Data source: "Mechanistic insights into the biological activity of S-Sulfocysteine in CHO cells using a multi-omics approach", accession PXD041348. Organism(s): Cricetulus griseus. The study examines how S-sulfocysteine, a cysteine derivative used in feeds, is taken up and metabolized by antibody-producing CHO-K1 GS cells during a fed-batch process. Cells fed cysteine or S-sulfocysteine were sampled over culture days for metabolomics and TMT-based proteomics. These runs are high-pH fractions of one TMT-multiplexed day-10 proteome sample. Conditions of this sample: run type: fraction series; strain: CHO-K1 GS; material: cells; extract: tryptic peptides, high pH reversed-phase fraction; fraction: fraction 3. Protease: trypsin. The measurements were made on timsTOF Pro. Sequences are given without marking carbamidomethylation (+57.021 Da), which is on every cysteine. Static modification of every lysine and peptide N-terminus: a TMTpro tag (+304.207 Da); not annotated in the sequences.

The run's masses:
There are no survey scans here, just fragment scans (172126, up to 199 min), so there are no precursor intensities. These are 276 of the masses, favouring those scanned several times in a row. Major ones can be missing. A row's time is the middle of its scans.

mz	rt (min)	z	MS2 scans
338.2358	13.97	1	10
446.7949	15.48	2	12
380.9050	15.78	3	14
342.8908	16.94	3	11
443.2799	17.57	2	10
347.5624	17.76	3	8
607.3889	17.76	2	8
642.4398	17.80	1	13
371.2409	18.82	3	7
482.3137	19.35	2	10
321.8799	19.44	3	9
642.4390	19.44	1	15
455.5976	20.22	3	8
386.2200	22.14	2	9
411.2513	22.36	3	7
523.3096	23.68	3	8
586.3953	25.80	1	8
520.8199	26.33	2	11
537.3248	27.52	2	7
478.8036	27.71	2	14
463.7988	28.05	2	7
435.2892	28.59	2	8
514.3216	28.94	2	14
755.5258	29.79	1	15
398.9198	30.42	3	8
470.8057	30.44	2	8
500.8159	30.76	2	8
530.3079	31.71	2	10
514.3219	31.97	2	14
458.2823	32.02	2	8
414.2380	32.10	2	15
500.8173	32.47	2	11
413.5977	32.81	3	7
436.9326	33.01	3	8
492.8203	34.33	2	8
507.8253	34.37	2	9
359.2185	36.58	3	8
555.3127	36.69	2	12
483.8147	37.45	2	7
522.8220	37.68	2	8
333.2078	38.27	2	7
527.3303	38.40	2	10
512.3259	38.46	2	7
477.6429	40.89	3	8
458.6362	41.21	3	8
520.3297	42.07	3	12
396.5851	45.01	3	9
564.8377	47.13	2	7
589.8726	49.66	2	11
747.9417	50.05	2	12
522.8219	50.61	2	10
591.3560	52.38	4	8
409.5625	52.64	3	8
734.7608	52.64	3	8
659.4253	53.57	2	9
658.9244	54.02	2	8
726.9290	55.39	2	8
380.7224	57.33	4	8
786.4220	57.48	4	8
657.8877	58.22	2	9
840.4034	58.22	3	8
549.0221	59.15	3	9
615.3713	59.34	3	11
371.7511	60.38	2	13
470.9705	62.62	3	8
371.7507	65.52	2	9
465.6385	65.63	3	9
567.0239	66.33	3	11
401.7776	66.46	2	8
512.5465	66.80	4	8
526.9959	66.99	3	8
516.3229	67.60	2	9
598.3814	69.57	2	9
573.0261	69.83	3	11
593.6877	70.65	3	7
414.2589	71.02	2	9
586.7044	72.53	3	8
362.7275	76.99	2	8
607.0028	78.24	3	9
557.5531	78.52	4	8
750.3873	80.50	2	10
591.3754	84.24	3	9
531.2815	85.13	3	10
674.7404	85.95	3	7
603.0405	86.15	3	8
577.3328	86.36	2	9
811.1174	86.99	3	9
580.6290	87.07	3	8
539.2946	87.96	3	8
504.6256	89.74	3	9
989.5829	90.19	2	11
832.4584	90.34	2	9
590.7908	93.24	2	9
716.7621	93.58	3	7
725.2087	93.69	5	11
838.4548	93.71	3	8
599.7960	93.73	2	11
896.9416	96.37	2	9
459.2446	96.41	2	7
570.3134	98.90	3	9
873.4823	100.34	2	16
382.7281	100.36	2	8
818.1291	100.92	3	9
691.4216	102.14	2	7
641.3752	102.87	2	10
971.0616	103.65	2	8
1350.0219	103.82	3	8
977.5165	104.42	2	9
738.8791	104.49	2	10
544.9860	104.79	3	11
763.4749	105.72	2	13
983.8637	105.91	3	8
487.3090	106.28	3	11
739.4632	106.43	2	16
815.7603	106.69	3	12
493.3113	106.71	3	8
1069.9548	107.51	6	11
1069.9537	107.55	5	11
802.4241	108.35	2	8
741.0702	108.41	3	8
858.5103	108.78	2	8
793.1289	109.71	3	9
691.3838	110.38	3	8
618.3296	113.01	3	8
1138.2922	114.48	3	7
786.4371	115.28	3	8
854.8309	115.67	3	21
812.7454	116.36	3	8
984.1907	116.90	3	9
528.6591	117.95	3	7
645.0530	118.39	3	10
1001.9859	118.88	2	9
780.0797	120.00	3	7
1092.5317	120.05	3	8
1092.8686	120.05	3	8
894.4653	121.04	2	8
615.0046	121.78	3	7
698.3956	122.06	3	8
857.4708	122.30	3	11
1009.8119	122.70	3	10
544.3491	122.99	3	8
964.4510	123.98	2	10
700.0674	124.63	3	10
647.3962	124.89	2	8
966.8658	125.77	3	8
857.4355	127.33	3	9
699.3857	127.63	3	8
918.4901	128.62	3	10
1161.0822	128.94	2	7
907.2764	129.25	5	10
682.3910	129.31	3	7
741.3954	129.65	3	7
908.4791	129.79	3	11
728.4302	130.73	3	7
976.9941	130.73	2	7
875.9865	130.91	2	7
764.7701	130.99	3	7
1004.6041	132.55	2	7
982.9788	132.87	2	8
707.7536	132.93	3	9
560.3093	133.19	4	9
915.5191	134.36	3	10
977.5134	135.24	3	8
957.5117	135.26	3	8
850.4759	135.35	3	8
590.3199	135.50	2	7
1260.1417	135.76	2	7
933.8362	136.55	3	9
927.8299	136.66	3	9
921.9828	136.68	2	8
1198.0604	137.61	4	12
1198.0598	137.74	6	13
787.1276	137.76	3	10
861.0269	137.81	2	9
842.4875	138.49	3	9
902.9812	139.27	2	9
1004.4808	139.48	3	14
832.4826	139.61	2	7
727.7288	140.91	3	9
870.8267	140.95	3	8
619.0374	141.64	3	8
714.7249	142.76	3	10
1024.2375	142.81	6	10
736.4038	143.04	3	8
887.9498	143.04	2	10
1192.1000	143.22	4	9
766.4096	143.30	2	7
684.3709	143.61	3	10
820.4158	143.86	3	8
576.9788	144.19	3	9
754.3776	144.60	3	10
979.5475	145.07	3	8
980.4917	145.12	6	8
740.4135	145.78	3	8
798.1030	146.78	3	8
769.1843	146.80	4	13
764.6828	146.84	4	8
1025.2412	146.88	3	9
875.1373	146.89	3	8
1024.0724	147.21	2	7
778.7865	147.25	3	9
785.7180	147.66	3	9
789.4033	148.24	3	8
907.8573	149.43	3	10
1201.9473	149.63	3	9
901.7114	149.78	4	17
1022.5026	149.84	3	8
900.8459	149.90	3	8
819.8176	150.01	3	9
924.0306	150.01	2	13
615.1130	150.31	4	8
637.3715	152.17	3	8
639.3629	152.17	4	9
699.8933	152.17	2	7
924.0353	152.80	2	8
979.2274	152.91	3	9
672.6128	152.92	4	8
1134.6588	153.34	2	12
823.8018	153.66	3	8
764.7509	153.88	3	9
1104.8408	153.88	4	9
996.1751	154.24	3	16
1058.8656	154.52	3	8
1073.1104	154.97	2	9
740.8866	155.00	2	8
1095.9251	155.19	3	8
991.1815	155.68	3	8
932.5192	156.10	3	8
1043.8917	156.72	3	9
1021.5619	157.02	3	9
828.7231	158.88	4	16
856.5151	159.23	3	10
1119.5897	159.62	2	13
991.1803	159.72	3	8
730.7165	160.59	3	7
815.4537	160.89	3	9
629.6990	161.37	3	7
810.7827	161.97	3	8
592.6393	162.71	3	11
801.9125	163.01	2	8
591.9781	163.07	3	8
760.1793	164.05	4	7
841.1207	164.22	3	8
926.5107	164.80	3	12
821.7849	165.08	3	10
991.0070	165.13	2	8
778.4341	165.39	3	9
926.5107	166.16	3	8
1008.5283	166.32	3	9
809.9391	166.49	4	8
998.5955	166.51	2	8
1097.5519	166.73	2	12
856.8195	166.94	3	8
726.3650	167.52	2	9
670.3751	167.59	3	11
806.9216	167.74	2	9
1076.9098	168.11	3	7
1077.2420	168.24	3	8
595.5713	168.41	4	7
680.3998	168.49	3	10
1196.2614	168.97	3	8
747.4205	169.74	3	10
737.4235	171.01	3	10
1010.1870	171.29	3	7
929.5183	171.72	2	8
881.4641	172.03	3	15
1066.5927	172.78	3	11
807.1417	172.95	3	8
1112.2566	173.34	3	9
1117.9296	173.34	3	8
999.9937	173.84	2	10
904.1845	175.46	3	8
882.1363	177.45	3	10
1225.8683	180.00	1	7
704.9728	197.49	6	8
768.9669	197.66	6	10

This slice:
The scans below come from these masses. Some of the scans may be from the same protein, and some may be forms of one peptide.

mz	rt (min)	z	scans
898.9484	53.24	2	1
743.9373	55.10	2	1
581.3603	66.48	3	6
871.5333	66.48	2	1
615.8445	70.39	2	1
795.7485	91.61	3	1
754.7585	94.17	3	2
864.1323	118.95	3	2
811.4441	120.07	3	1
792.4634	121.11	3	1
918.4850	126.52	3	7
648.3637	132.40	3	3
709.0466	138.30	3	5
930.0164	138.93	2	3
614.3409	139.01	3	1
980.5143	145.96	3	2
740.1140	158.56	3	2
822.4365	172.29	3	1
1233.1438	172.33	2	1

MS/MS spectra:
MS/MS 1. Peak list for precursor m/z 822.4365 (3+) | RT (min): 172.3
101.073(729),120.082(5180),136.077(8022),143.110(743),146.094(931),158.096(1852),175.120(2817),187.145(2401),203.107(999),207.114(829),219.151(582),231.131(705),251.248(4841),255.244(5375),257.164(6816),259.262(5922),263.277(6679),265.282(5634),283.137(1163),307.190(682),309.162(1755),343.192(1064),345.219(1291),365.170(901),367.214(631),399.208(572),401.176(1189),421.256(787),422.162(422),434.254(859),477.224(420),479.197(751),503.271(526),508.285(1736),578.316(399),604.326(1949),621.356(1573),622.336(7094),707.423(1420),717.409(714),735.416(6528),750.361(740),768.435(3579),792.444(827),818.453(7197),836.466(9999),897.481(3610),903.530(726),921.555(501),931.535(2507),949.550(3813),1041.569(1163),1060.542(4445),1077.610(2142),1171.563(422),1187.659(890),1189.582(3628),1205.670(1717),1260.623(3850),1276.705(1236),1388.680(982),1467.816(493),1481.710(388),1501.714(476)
Potential peptides:
#1 ESTITLQQAEYEFLSFVR - 99%
Assignments: 120.082 = imm F; 136.077 = imm Y; 175.120 = y1; 257.164 = y2-17; 421.256 = y3; 434.254 = b1; 503.271 = b2-18; 508.285 = y4; 604.326 = b3-18; 622.336 = b3; 707.423 = a4; 717.409 = b4-18; 735.416 = b4; 750.361 = y12-17^2; 768.435 = y6; 818.453 = b5-18; 836.466 = b5; 897.481 = y7; 921.555 = a6; 931.535 = b6-18; 949.550 = b6; 1060.542 = y8; 1077.610 = b7; 1171.563 = y9-18; 1187.659 = b8-18; 1189.582 = y9; 1205.670 = b8; 1260.623 = y10; 1276.705 = b9; 1388.680 = y11

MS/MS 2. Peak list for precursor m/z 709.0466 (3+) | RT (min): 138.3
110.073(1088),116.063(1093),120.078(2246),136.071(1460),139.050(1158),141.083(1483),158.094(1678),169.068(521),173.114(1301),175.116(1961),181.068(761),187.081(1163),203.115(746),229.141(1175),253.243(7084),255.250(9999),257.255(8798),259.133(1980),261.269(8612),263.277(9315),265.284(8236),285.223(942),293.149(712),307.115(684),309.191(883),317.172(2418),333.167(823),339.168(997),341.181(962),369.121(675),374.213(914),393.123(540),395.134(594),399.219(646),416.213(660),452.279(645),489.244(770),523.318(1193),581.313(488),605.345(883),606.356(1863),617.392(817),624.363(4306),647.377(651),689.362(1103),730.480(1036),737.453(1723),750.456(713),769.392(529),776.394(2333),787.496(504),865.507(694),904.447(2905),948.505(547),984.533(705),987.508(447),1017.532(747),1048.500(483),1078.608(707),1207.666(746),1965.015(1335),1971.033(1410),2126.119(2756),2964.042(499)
Potential peptides:
#1 FATLQNELQSSLDAQR - 99%
Assignments: 120.078 = imm F; 158.094 = y1-17; 175.116 = y1; 293.149 = y5-17^2; 374.213 = y3; 416.213 = LQSS internal; 452.279 = b1; 489.244 = y4; 523.318 = b2; 606.356 = b3-18; 624.363 = b3; 689.362 = y6; 737.453 = b4; 776.394 = y7; 865.507 = b5; 904.447 = y8; 1017.532 = y9

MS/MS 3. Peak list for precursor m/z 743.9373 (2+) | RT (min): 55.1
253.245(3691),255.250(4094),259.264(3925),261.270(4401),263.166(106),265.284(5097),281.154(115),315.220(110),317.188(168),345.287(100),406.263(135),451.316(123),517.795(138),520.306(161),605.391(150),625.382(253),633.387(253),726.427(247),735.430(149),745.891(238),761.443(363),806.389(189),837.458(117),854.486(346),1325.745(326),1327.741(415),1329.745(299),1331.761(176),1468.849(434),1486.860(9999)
Potential peptides:
#1 TNIQTSSK - 90%
Assignments: 406.263 = b1; 451.316 = y1; 520.306 = b2; 605.391 = a3; 625.382 = y3; 633.387 = b3; 726.427 = y4; 735.430 = p-17^2; 761.443 = b4; 837.458 = y5-17; 854.486 = y5; 1486.860 = p

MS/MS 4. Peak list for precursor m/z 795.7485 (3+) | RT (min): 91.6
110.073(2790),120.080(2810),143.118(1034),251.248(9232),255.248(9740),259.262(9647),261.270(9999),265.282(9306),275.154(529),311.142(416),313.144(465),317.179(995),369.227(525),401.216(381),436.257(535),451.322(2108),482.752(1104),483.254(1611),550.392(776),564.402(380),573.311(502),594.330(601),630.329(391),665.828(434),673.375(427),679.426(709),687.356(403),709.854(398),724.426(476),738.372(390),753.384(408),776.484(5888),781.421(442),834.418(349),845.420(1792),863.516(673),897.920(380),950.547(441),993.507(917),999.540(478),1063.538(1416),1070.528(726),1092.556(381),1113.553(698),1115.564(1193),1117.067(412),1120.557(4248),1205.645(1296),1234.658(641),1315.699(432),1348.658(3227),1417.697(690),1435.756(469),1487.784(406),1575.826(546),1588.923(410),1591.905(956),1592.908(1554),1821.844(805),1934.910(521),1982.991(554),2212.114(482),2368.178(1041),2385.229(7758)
Potential peptides:
#1 RPDQTWVQCDACLK - 90%
Assignments: 451.322 = y1; 564.402 = y2; 594.330 = b7^2; 724.426 = y3; 738.372 = b9^2; 1070.528 = y6; 1315.699 = b8; 1821.844 = b12; 1934.910 = b13; 2385.229 = p

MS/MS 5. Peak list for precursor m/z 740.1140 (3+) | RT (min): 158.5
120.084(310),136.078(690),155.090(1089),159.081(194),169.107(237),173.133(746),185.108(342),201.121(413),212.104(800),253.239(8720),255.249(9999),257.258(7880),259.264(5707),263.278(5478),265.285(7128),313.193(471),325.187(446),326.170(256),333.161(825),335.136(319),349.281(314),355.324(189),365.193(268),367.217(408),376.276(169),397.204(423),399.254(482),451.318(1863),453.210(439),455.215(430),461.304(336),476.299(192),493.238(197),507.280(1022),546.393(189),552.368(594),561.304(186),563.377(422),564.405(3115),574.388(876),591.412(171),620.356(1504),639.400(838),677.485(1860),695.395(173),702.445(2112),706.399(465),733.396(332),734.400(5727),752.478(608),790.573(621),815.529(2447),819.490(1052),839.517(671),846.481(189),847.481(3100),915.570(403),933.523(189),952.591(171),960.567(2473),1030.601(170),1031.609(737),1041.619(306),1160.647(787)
Potential peptides:
#1 SDLNILAEGPNLIIK - 99%
Assignments: 325.187 = PNL internal; 451.318 = y1; 507.280 = b2; 546.393 = y2-18; 564.405 = y2; 620.356 = b3; 677.485 = y3; 734.400 = b4; 790.573 = y4; 819.490 = a5; 847.481 = b5; 960.567 = b6; 1031.609 = b7; 1160.647 = b8

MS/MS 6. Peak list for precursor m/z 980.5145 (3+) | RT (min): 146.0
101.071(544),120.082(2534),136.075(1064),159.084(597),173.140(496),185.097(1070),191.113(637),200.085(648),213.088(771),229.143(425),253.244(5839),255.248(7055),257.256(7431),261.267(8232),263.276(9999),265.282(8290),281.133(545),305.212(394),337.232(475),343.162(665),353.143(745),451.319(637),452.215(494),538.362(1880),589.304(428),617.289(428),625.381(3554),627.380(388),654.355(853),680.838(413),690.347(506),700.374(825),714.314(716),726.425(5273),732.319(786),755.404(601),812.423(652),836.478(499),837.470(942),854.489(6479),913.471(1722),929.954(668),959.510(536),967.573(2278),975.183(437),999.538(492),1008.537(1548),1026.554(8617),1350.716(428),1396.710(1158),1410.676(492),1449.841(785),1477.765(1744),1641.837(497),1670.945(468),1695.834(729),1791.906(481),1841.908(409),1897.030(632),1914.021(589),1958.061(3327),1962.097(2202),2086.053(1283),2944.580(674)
Relative to scan 3, this peptide measures about 1452.66 Da heavier. The peaks in common include that scan's y1, y3, y4 and y5. Moved by the same mass: that scan's b3 to 2086.053 (b16 here).
Potential peptides:
#1 WYTGTLPDGTVFDTNIQTSSK - 99%
Assignments: 101.071 = imm Q; 120.082 = imm F; 136.075 = imm Y; 305.212 = intact tag; 451.319 = y1; 617.289 = PDGTVF internal; 625.381 = y3; 654.355 = b2; 726.425 = y4; 755.404 = b3; 812.423 = b4; 836.478 = y5-18; 837.470 = y5-17; 854.489 = y5; 913.471 = b5; 967.573 = y6; 1008.537 = b6-18; 1026.554 = b6; 1396.710 = b10; 1477.765 = b11-18; 2086.053 = b16

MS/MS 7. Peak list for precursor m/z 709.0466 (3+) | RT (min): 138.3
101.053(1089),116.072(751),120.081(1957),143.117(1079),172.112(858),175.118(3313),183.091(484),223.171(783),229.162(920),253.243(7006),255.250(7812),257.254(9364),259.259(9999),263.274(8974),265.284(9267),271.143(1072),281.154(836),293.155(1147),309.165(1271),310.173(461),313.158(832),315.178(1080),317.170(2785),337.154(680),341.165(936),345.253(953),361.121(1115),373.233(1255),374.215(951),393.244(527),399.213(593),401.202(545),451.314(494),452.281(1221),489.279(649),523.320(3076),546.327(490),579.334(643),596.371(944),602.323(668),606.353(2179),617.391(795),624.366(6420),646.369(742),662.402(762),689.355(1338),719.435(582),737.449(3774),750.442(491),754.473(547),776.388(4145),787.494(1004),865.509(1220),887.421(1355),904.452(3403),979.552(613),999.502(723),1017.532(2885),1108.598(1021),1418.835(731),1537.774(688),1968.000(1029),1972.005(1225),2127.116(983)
The same precursor as scan 2 and at about the same time. The peaks in common include scan 2's b4, b5, y1, y3, y6, y7, y8 and y9.
Potential peptides:
#1 FATLQNELQSSLDAQR - 99%
Assignments: 120.081 = imm F; 175.118 = y1; 293.155 = y5-17^2; 374.215 = y3; 452.281 = b1; 523.320 = b2; 596.371 = a3; 602.323 = y5; 606.353 = b3-18; 624.366 = b3; 689.355 = y6; 719.435 = b4-18; 737.449 = b4; 776.388 = y7; 865.509 = b5; 887.421 = y8-17; 904.452 = y8; 979.552 = b6; 1017.532 = y9; 1108.598 = b7

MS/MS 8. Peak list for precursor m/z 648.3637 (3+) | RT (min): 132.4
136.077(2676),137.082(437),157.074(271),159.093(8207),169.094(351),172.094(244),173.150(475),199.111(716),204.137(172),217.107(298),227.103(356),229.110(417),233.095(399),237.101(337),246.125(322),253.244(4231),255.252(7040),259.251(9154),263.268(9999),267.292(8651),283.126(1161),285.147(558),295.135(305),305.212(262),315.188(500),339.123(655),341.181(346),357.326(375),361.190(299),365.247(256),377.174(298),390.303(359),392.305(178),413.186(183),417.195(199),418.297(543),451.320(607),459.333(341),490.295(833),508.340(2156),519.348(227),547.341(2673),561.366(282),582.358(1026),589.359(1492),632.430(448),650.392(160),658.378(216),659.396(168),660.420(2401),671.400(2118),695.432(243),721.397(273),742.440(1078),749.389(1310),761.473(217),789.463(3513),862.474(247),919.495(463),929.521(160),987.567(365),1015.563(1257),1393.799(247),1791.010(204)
Potential peptides:
#1 LEIEPEWAYGK - 99%
Assignments: 136.077 = imm Y; 137.082 = imm Y 13C; 159.093 = imm W; 305.212 = intact tag; 390.303 = a1; 418.297 = b1; 451.320 = y1; 508.340 = y2; 519.348 = a2; 547.341 = b2; 632.430 = a3; 660.420 = b3; 671.400 = y3; 742.440 = y4; 761.473 = a4; 789.463 = b4; 987.567 = a6; 1015.563 = b6

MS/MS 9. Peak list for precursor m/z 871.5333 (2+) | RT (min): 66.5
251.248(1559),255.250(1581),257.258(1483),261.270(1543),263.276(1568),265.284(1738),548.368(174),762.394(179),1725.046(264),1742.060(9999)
Potential peptides:
#1 LNDDKPK - 90%
Assignments: 548.368 = y2; 762.394 = b4; 1742.060 = p

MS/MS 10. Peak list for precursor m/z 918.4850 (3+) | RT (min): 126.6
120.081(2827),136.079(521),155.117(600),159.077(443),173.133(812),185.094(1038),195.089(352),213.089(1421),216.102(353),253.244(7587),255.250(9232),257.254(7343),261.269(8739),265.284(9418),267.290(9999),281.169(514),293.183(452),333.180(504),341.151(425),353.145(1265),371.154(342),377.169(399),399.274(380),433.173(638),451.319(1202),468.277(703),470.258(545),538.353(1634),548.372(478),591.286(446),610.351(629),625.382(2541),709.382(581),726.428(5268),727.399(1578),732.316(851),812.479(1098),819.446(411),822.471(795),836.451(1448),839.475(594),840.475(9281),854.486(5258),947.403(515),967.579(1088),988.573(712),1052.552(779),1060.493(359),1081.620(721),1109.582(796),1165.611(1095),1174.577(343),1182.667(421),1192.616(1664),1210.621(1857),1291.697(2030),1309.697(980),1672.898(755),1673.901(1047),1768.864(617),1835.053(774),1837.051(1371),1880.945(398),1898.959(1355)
Against scan 6, the neutral mass is about 186.09 Da lighter. Recurring here: that scan's y1, y3, y4, y5 and y6. Moved by the same mass: that scan's b2 to 468.277 (b1 here), b5 to 727.399 (b4 here), b6 to 840.475 (b5 here), b10 to 1210.621 (b9 here).
Potential peptides:
#1 YTGTLPDGTVFDTNIQTSSK - 99%
Assignments: 120.081 = imm F; 371.154 = PDGT internal; 451.319 = y1; 468.277 = b1; 538.353 = y2; 625.382 = y3; 709.382 = b4-18; 726.428 = y4; 727.399 = b4; 812.479 = a5; 822.471 = b5-18; 840.475 = b5; 854.486 = y5; 967.579 = y6; 1052.552 = b7; 1081.620 = y7; 1109.582 = b8; 1182.667 = y8; 1192.616 = b9-18; 1210.621 = b9; 1291.697 = b10-18; 1309.697 = b10; 1768.864 = b14-18

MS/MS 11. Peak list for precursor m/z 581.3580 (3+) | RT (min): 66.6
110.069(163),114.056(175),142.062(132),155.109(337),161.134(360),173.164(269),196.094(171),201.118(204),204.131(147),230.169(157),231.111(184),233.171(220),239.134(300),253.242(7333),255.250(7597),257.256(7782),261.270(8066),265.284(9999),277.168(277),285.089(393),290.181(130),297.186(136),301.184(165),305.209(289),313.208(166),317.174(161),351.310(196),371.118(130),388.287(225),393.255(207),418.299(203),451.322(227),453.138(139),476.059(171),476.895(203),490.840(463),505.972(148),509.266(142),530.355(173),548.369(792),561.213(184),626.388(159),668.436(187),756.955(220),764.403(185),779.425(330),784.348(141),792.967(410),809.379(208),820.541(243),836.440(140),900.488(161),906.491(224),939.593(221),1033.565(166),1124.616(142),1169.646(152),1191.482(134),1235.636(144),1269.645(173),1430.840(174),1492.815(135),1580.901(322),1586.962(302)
Potential peptides:
#1 LNDDKPK - 90%
Assignments: 418.299 = b1; 451.322 = y1; 490.840 = y3^2; 548.369 = y2

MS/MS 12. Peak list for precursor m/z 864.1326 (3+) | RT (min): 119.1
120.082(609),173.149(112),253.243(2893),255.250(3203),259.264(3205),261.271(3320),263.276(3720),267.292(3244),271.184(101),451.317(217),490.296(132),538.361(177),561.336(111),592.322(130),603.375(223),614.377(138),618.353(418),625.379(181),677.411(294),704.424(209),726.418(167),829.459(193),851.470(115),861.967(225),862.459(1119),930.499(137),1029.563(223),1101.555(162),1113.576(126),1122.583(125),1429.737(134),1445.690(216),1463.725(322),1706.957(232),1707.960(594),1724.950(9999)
Against scan 10, this peptide measures about 163.06 Da lighter. Recurring here: that scan's y1 and y3. Moved by the same mass: that scan's b5 to 677.411 (b4 here).
Potential peptides:
#1 TGTLPDGTVFDTNIQTSSK - 90%
Assignments: 120.082 = imm F; 451.317 = y1; 625.379 = y3; 677.411 = b4

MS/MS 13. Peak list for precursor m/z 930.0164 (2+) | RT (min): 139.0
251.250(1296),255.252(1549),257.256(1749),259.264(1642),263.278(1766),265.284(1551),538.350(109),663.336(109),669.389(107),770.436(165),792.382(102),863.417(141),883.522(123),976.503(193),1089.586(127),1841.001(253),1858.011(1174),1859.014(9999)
Potential peptides:
#1 GWDEALLTMSK - 90%
Assignments: 538.350 = y2; 663.336 = b3; 669.389 = y3; 770.436 = y4; 792.382 = b4; 863.417 = b5; 883.522 = y5; 976.503 = b6; 1089.586 = b7; 1859.014 = p

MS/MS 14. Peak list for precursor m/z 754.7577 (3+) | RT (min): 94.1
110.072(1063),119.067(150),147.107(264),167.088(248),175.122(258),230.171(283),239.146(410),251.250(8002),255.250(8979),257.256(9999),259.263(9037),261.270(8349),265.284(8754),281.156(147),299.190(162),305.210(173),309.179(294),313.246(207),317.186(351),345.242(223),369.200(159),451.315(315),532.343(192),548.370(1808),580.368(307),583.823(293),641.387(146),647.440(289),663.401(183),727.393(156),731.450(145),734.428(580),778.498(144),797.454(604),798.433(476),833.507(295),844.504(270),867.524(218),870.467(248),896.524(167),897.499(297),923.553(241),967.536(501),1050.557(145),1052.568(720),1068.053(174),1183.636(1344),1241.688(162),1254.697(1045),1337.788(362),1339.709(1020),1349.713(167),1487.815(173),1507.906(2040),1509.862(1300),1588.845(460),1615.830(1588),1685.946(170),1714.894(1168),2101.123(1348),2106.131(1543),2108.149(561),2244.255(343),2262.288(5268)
Potential peptides:
#1 ECKPTDFEVPK - 90%
Assignments: 451.315 = y1; 548.370 = y2; 647.440 = y3; 923.553 = y5; 1339.709 = b6; 1615.830 = b8; 1714.894 = b9
Likely interfering peptide: GLGHQVATDALVAM(ox)EK (3+, m/z 755.42): 532.343 = b3; 727.393 = y3; 797.454 = b5; 798.433 = y4; 896.524 = b6; 897.499 = y5; 1183.636 = b9

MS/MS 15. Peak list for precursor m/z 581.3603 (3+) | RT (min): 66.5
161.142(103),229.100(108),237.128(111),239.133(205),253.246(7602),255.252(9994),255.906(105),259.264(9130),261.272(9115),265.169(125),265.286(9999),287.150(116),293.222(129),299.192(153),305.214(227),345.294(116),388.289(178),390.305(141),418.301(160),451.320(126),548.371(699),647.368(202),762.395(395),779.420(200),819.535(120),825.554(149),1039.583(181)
The same precursor as scan 11 and at about the same time. Recurring here: that scan's b1, y1 and y2.
Potential peptides:
#1 LNDDKPK - 90%
Assignments: 305.214 = intact tag; 390.305 = a1; 418.301 = b1; 451.320 = y1; 548.371 = y2; 647.368 = b3; 762.395 = b4

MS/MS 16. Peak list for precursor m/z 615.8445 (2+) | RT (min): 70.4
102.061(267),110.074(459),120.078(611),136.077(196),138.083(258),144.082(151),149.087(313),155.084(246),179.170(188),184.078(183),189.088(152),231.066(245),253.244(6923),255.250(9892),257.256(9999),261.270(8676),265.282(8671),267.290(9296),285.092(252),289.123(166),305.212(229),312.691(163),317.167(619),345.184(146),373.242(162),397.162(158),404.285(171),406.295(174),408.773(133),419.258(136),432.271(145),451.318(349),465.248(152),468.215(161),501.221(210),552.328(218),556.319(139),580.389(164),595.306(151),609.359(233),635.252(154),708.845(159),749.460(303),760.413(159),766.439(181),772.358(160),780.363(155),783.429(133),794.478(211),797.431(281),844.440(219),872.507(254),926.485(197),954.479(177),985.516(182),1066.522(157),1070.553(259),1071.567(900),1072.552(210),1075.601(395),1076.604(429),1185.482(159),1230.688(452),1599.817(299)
Potential peptides: unassigned

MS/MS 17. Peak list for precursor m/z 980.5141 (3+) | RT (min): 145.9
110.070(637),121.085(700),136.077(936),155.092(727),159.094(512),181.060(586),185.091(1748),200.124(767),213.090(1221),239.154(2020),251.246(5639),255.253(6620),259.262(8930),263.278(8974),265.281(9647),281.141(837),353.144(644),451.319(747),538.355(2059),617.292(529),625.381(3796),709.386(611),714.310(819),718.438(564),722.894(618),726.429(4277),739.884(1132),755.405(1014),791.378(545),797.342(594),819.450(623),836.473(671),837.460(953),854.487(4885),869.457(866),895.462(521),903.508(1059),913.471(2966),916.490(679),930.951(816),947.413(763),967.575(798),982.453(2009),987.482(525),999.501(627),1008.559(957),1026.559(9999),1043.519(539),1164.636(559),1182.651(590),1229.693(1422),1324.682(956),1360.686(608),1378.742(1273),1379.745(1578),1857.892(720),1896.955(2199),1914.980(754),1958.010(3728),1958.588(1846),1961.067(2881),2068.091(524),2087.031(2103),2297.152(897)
Same precursor as scan 6 and at about the same time. The peaks in common include that scan's b3, b5, b6, y1, y3, y4, y5 and y6.
Potential peptides:
#1 WYTGTLPDGTVFDTNIQTSSK - 99%
Assignments: 136.077 = imm Y; 159.094 = imm W; 451.319 = y1; 538.355 = y2; 617.292 = PDGTVF internal; 625.381 = y3; 722.894 = y10^2; 726.429 = y4; 755.405 = b3; 836.473 = y5-18; 837.460 = y5-17; 854.487 = y5; 895.462 = b5-18; 913.471 = b5; 967.575 = y6; 1008.559 = b6-18; 1026.559 = b6; 1164.636 = y8-18; 1182.651 = y8; 1896.955 = y15-17; 2297.152 = b18-18

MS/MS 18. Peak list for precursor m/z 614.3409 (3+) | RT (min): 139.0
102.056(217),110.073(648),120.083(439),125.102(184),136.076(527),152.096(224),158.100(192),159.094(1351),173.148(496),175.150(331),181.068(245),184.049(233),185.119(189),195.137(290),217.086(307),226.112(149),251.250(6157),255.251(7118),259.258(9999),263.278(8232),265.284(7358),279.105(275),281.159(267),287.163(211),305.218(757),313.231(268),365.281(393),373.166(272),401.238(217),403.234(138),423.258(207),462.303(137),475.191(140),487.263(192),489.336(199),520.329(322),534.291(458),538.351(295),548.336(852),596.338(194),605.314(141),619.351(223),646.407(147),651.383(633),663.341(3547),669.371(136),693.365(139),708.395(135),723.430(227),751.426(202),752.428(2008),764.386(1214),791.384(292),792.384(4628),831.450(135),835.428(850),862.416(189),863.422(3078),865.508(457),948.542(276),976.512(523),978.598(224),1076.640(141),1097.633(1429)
Potential peptides:
#1 GWDEALLT(-h2o)MSK - 35%
#2 GWDEALLTMS(-h2o)K - 25%
The site of the modification is ambiguous.
Assignments, taking the likeliest candidate: 102.056 = imm E; 159.094 = imm W; 538.351 = y2; 651.383 = y3-18; 663.341 = b3; 752.428 = y4; 764.386 = a4; 792.384 = b4; 835.428 = a5; 863.422 = b5; 865.508 = y5; 976.512 = b6; 978.598 = y6

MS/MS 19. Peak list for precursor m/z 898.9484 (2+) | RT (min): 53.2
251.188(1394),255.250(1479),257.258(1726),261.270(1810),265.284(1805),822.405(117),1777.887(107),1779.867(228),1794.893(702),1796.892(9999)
Potential peptides:
#1 CAQSAYCNSK - 60%
Assignments: 822.405 = b5; 1796.892 = p

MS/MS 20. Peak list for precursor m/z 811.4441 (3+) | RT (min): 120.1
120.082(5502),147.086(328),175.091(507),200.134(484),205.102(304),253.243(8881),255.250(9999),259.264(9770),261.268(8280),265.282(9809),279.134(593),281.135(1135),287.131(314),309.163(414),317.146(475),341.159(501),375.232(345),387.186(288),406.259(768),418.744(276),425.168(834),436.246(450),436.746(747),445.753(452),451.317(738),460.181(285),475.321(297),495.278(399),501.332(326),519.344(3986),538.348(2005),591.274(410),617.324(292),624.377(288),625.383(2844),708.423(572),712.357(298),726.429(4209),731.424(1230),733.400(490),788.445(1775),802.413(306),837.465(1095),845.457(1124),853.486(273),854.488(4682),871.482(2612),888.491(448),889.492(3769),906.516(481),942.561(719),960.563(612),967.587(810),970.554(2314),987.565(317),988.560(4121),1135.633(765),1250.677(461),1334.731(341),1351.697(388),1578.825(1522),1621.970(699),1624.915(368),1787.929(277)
Relative to scan 12, the neutral mass is about 158.07 Da lighter. Shared peaks include that scan's y1 and y3. Moved by the same mass: that scan's b4 to 519.344 (b2 here).
Potential peptides:
#1 TLPDGTVFDTNIQTSSK - 99%
Assignments: 120.082 = imm F; 317.146 = QTS internal; 406.259 = b1; 418.744 = y5-18^2; 451.317 = y1; 501.332 = b2-18; 519.344 = b2; 538.348 = y2; 625.383 = y3; 708.423 = y4-18; 726.429 = y4; 731.424 = b4; 788.445 = b5; 837.465 = y5-17; 854.488 = y5; 871.482 = b6-18; 889.492 = b6; 960.563 = a7; 970.554 = b7-18; 988.560 = b7; 1135.633 = b8; 1351.697 = b10; 1578.825 = b12

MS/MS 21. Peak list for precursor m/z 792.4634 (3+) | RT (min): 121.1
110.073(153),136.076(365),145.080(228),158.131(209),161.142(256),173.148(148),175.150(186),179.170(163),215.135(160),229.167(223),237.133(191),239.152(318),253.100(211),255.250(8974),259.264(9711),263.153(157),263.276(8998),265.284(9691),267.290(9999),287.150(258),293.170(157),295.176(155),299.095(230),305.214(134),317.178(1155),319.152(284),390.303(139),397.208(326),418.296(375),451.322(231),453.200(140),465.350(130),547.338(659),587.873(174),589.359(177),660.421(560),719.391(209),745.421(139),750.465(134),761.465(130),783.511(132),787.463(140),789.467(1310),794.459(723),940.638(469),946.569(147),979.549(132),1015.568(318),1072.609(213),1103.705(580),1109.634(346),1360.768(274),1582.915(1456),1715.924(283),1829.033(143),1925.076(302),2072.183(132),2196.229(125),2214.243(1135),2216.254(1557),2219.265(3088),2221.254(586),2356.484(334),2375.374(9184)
Relative to scan 8, this peptide measures about 432.30 Da heavier. Shared peaks include scan 8's b1, b2, b3, b4, b6 and y1. Moved by the same mass: that scan's y2 to 940.638 (y3 here), y3 to 1103.705 (y4 here).
Potential peptides:
#1 LEIEPEWAYGKK - 90%
Assignments: 136.076 = imm Y; 305.214 = intact tag; 390.303 = a1; 418.296 = b1; 451.322 = y1; 547.338 = b2; 587.873 = y5^2; 660.421 = b3; 761.465 = a4; 789.467 = b4; 940.638 = y3; 979.549 = y11^2; 1015.568 = b6; 1103.705 = y4; 1829.033 = y10; 1925.076 = b11; 2375.374 = p

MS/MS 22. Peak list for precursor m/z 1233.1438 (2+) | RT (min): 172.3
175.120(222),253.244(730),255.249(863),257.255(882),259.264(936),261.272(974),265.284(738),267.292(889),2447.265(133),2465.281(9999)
Potential peptides:
#1 ESTITLQQAEYEFLSFVR - 60%
Assignments: 175.120 = y1; 2465.281 = p

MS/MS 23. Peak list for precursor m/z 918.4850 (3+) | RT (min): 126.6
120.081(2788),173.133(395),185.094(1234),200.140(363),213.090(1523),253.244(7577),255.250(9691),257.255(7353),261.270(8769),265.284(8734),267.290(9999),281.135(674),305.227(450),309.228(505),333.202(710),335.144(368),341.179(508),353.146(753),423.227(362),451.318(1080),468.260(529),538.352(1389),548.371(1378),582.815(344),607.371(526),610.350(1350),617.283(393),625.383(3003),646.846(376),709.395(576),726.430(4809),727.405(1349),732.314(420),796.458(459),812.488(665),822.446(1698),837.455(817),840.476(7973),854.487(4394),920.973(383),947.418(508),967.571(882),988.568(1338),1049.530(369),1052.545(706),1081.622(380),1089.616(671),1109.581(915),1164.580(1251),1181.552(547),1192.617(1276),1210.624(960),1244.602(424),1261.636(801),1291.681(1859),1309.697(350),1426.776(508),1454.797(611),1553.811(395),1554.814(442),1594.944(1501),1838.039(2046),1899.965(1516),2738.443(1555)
Same precursor as scan 10 and at about the same time. Recurring here: that scan's b10, y1, y2, y3, y4, y5, y6 and y7.
Potential peptides:
#1 YTGTLPDGTVFDTNIQTSSK - 99%
Assignments: 120.081 = imm F; 451.318 = y1; 538.352 = y2; 607.371 = y3-18; 625.383 = y3; 726.430 = y4; 812.488 = a5; 837.455 = y5-17; 840.476 = b5; 854.487 = y5; 967.571 = y6; 1052.545 = b7; 1081.622 = y7; 1109.581 = b8; 1192.617 = b9-18; 1210.624 = b9; 1291.681 = b10-18; 1309.697 = b10; 1899.965 = b15

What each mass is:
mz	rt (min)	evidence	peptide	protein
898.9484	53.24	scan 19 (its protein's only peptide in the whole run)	CAQSAYCNSK (uncertain)	Myotubularin-related protein 9 (G3H0L3), if the peptide is right (rests on one peptide)
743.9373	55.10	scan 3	TNIQTSSK	Fkbp3
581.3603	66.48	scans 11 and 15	LNDDKPK	Fkbp3
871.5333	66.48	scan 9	LNDDKPK	Fkbp3
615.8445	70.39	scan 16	no label	-
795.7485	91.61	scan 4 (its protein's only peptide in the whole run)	RPDQTWVQCDACLK	Protein dopey-2 (G3HXN0) (rests on one peptide)
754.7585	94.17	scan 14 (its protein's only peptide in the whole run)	ECKPTDFEVPK	Nop9 (rests on one peptide)
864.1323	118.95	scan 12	TGTLPDGTVFDTNIQTSSK	Fkbp3
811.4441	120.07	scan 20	TLPDGTVFDTNIQTSSK	Fkbp3
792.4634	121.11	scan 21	LEIEPEWAYGKK	Fkbp3
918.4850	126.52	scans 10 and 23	YTGTLPDGTVFDTNIQTSSK	Fkbp3
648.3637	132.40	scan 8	LEIEPEWAYGK	Fkbp3
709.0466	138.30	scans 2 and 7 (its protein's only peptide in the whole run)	FATLQNELQSSLDAQR	XPR1 (rests on one peptide)
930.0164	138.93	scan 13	GWDEALLTMSK	Fkbp3
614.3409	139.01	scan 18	GWDEALLT(-h2o)MSK (only a guess)	Fkbp3, if the peptide is right
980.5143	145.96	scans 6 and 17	WYTGTLPDGTVFDTNIQTSSK	Fkbp3
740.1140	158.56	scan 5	SDLNILAEGPNLIIK	Rexo2
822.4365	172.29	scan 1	ESTITLQQAEYEFLSFVR	Rexo2
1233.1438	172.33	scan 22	ESTITLQQAEYEFLSFVR (uncertain)	Rexo2, if the peptide is right

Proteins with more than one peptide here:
- Scans 1 and 5: 2 peptides of Oligoribonuclease, mitochondrial (Rexo2, G3I230). These scans cover residues 70-84 and 112-129 of its 237 residues. Scan 22 may belong here too.
- Scans 3, 6, 8, 9, 10, 11, 12, 13, 15, 17, 20, 21 and 23: 9 peptides of peptidylprolyl isomerase (Fkbp3, A0A8C2MYU6). These scans cover residues 90-96, 134-154, 174-184 and 190-201 of its 224 residues. Scan 18 may belong here too.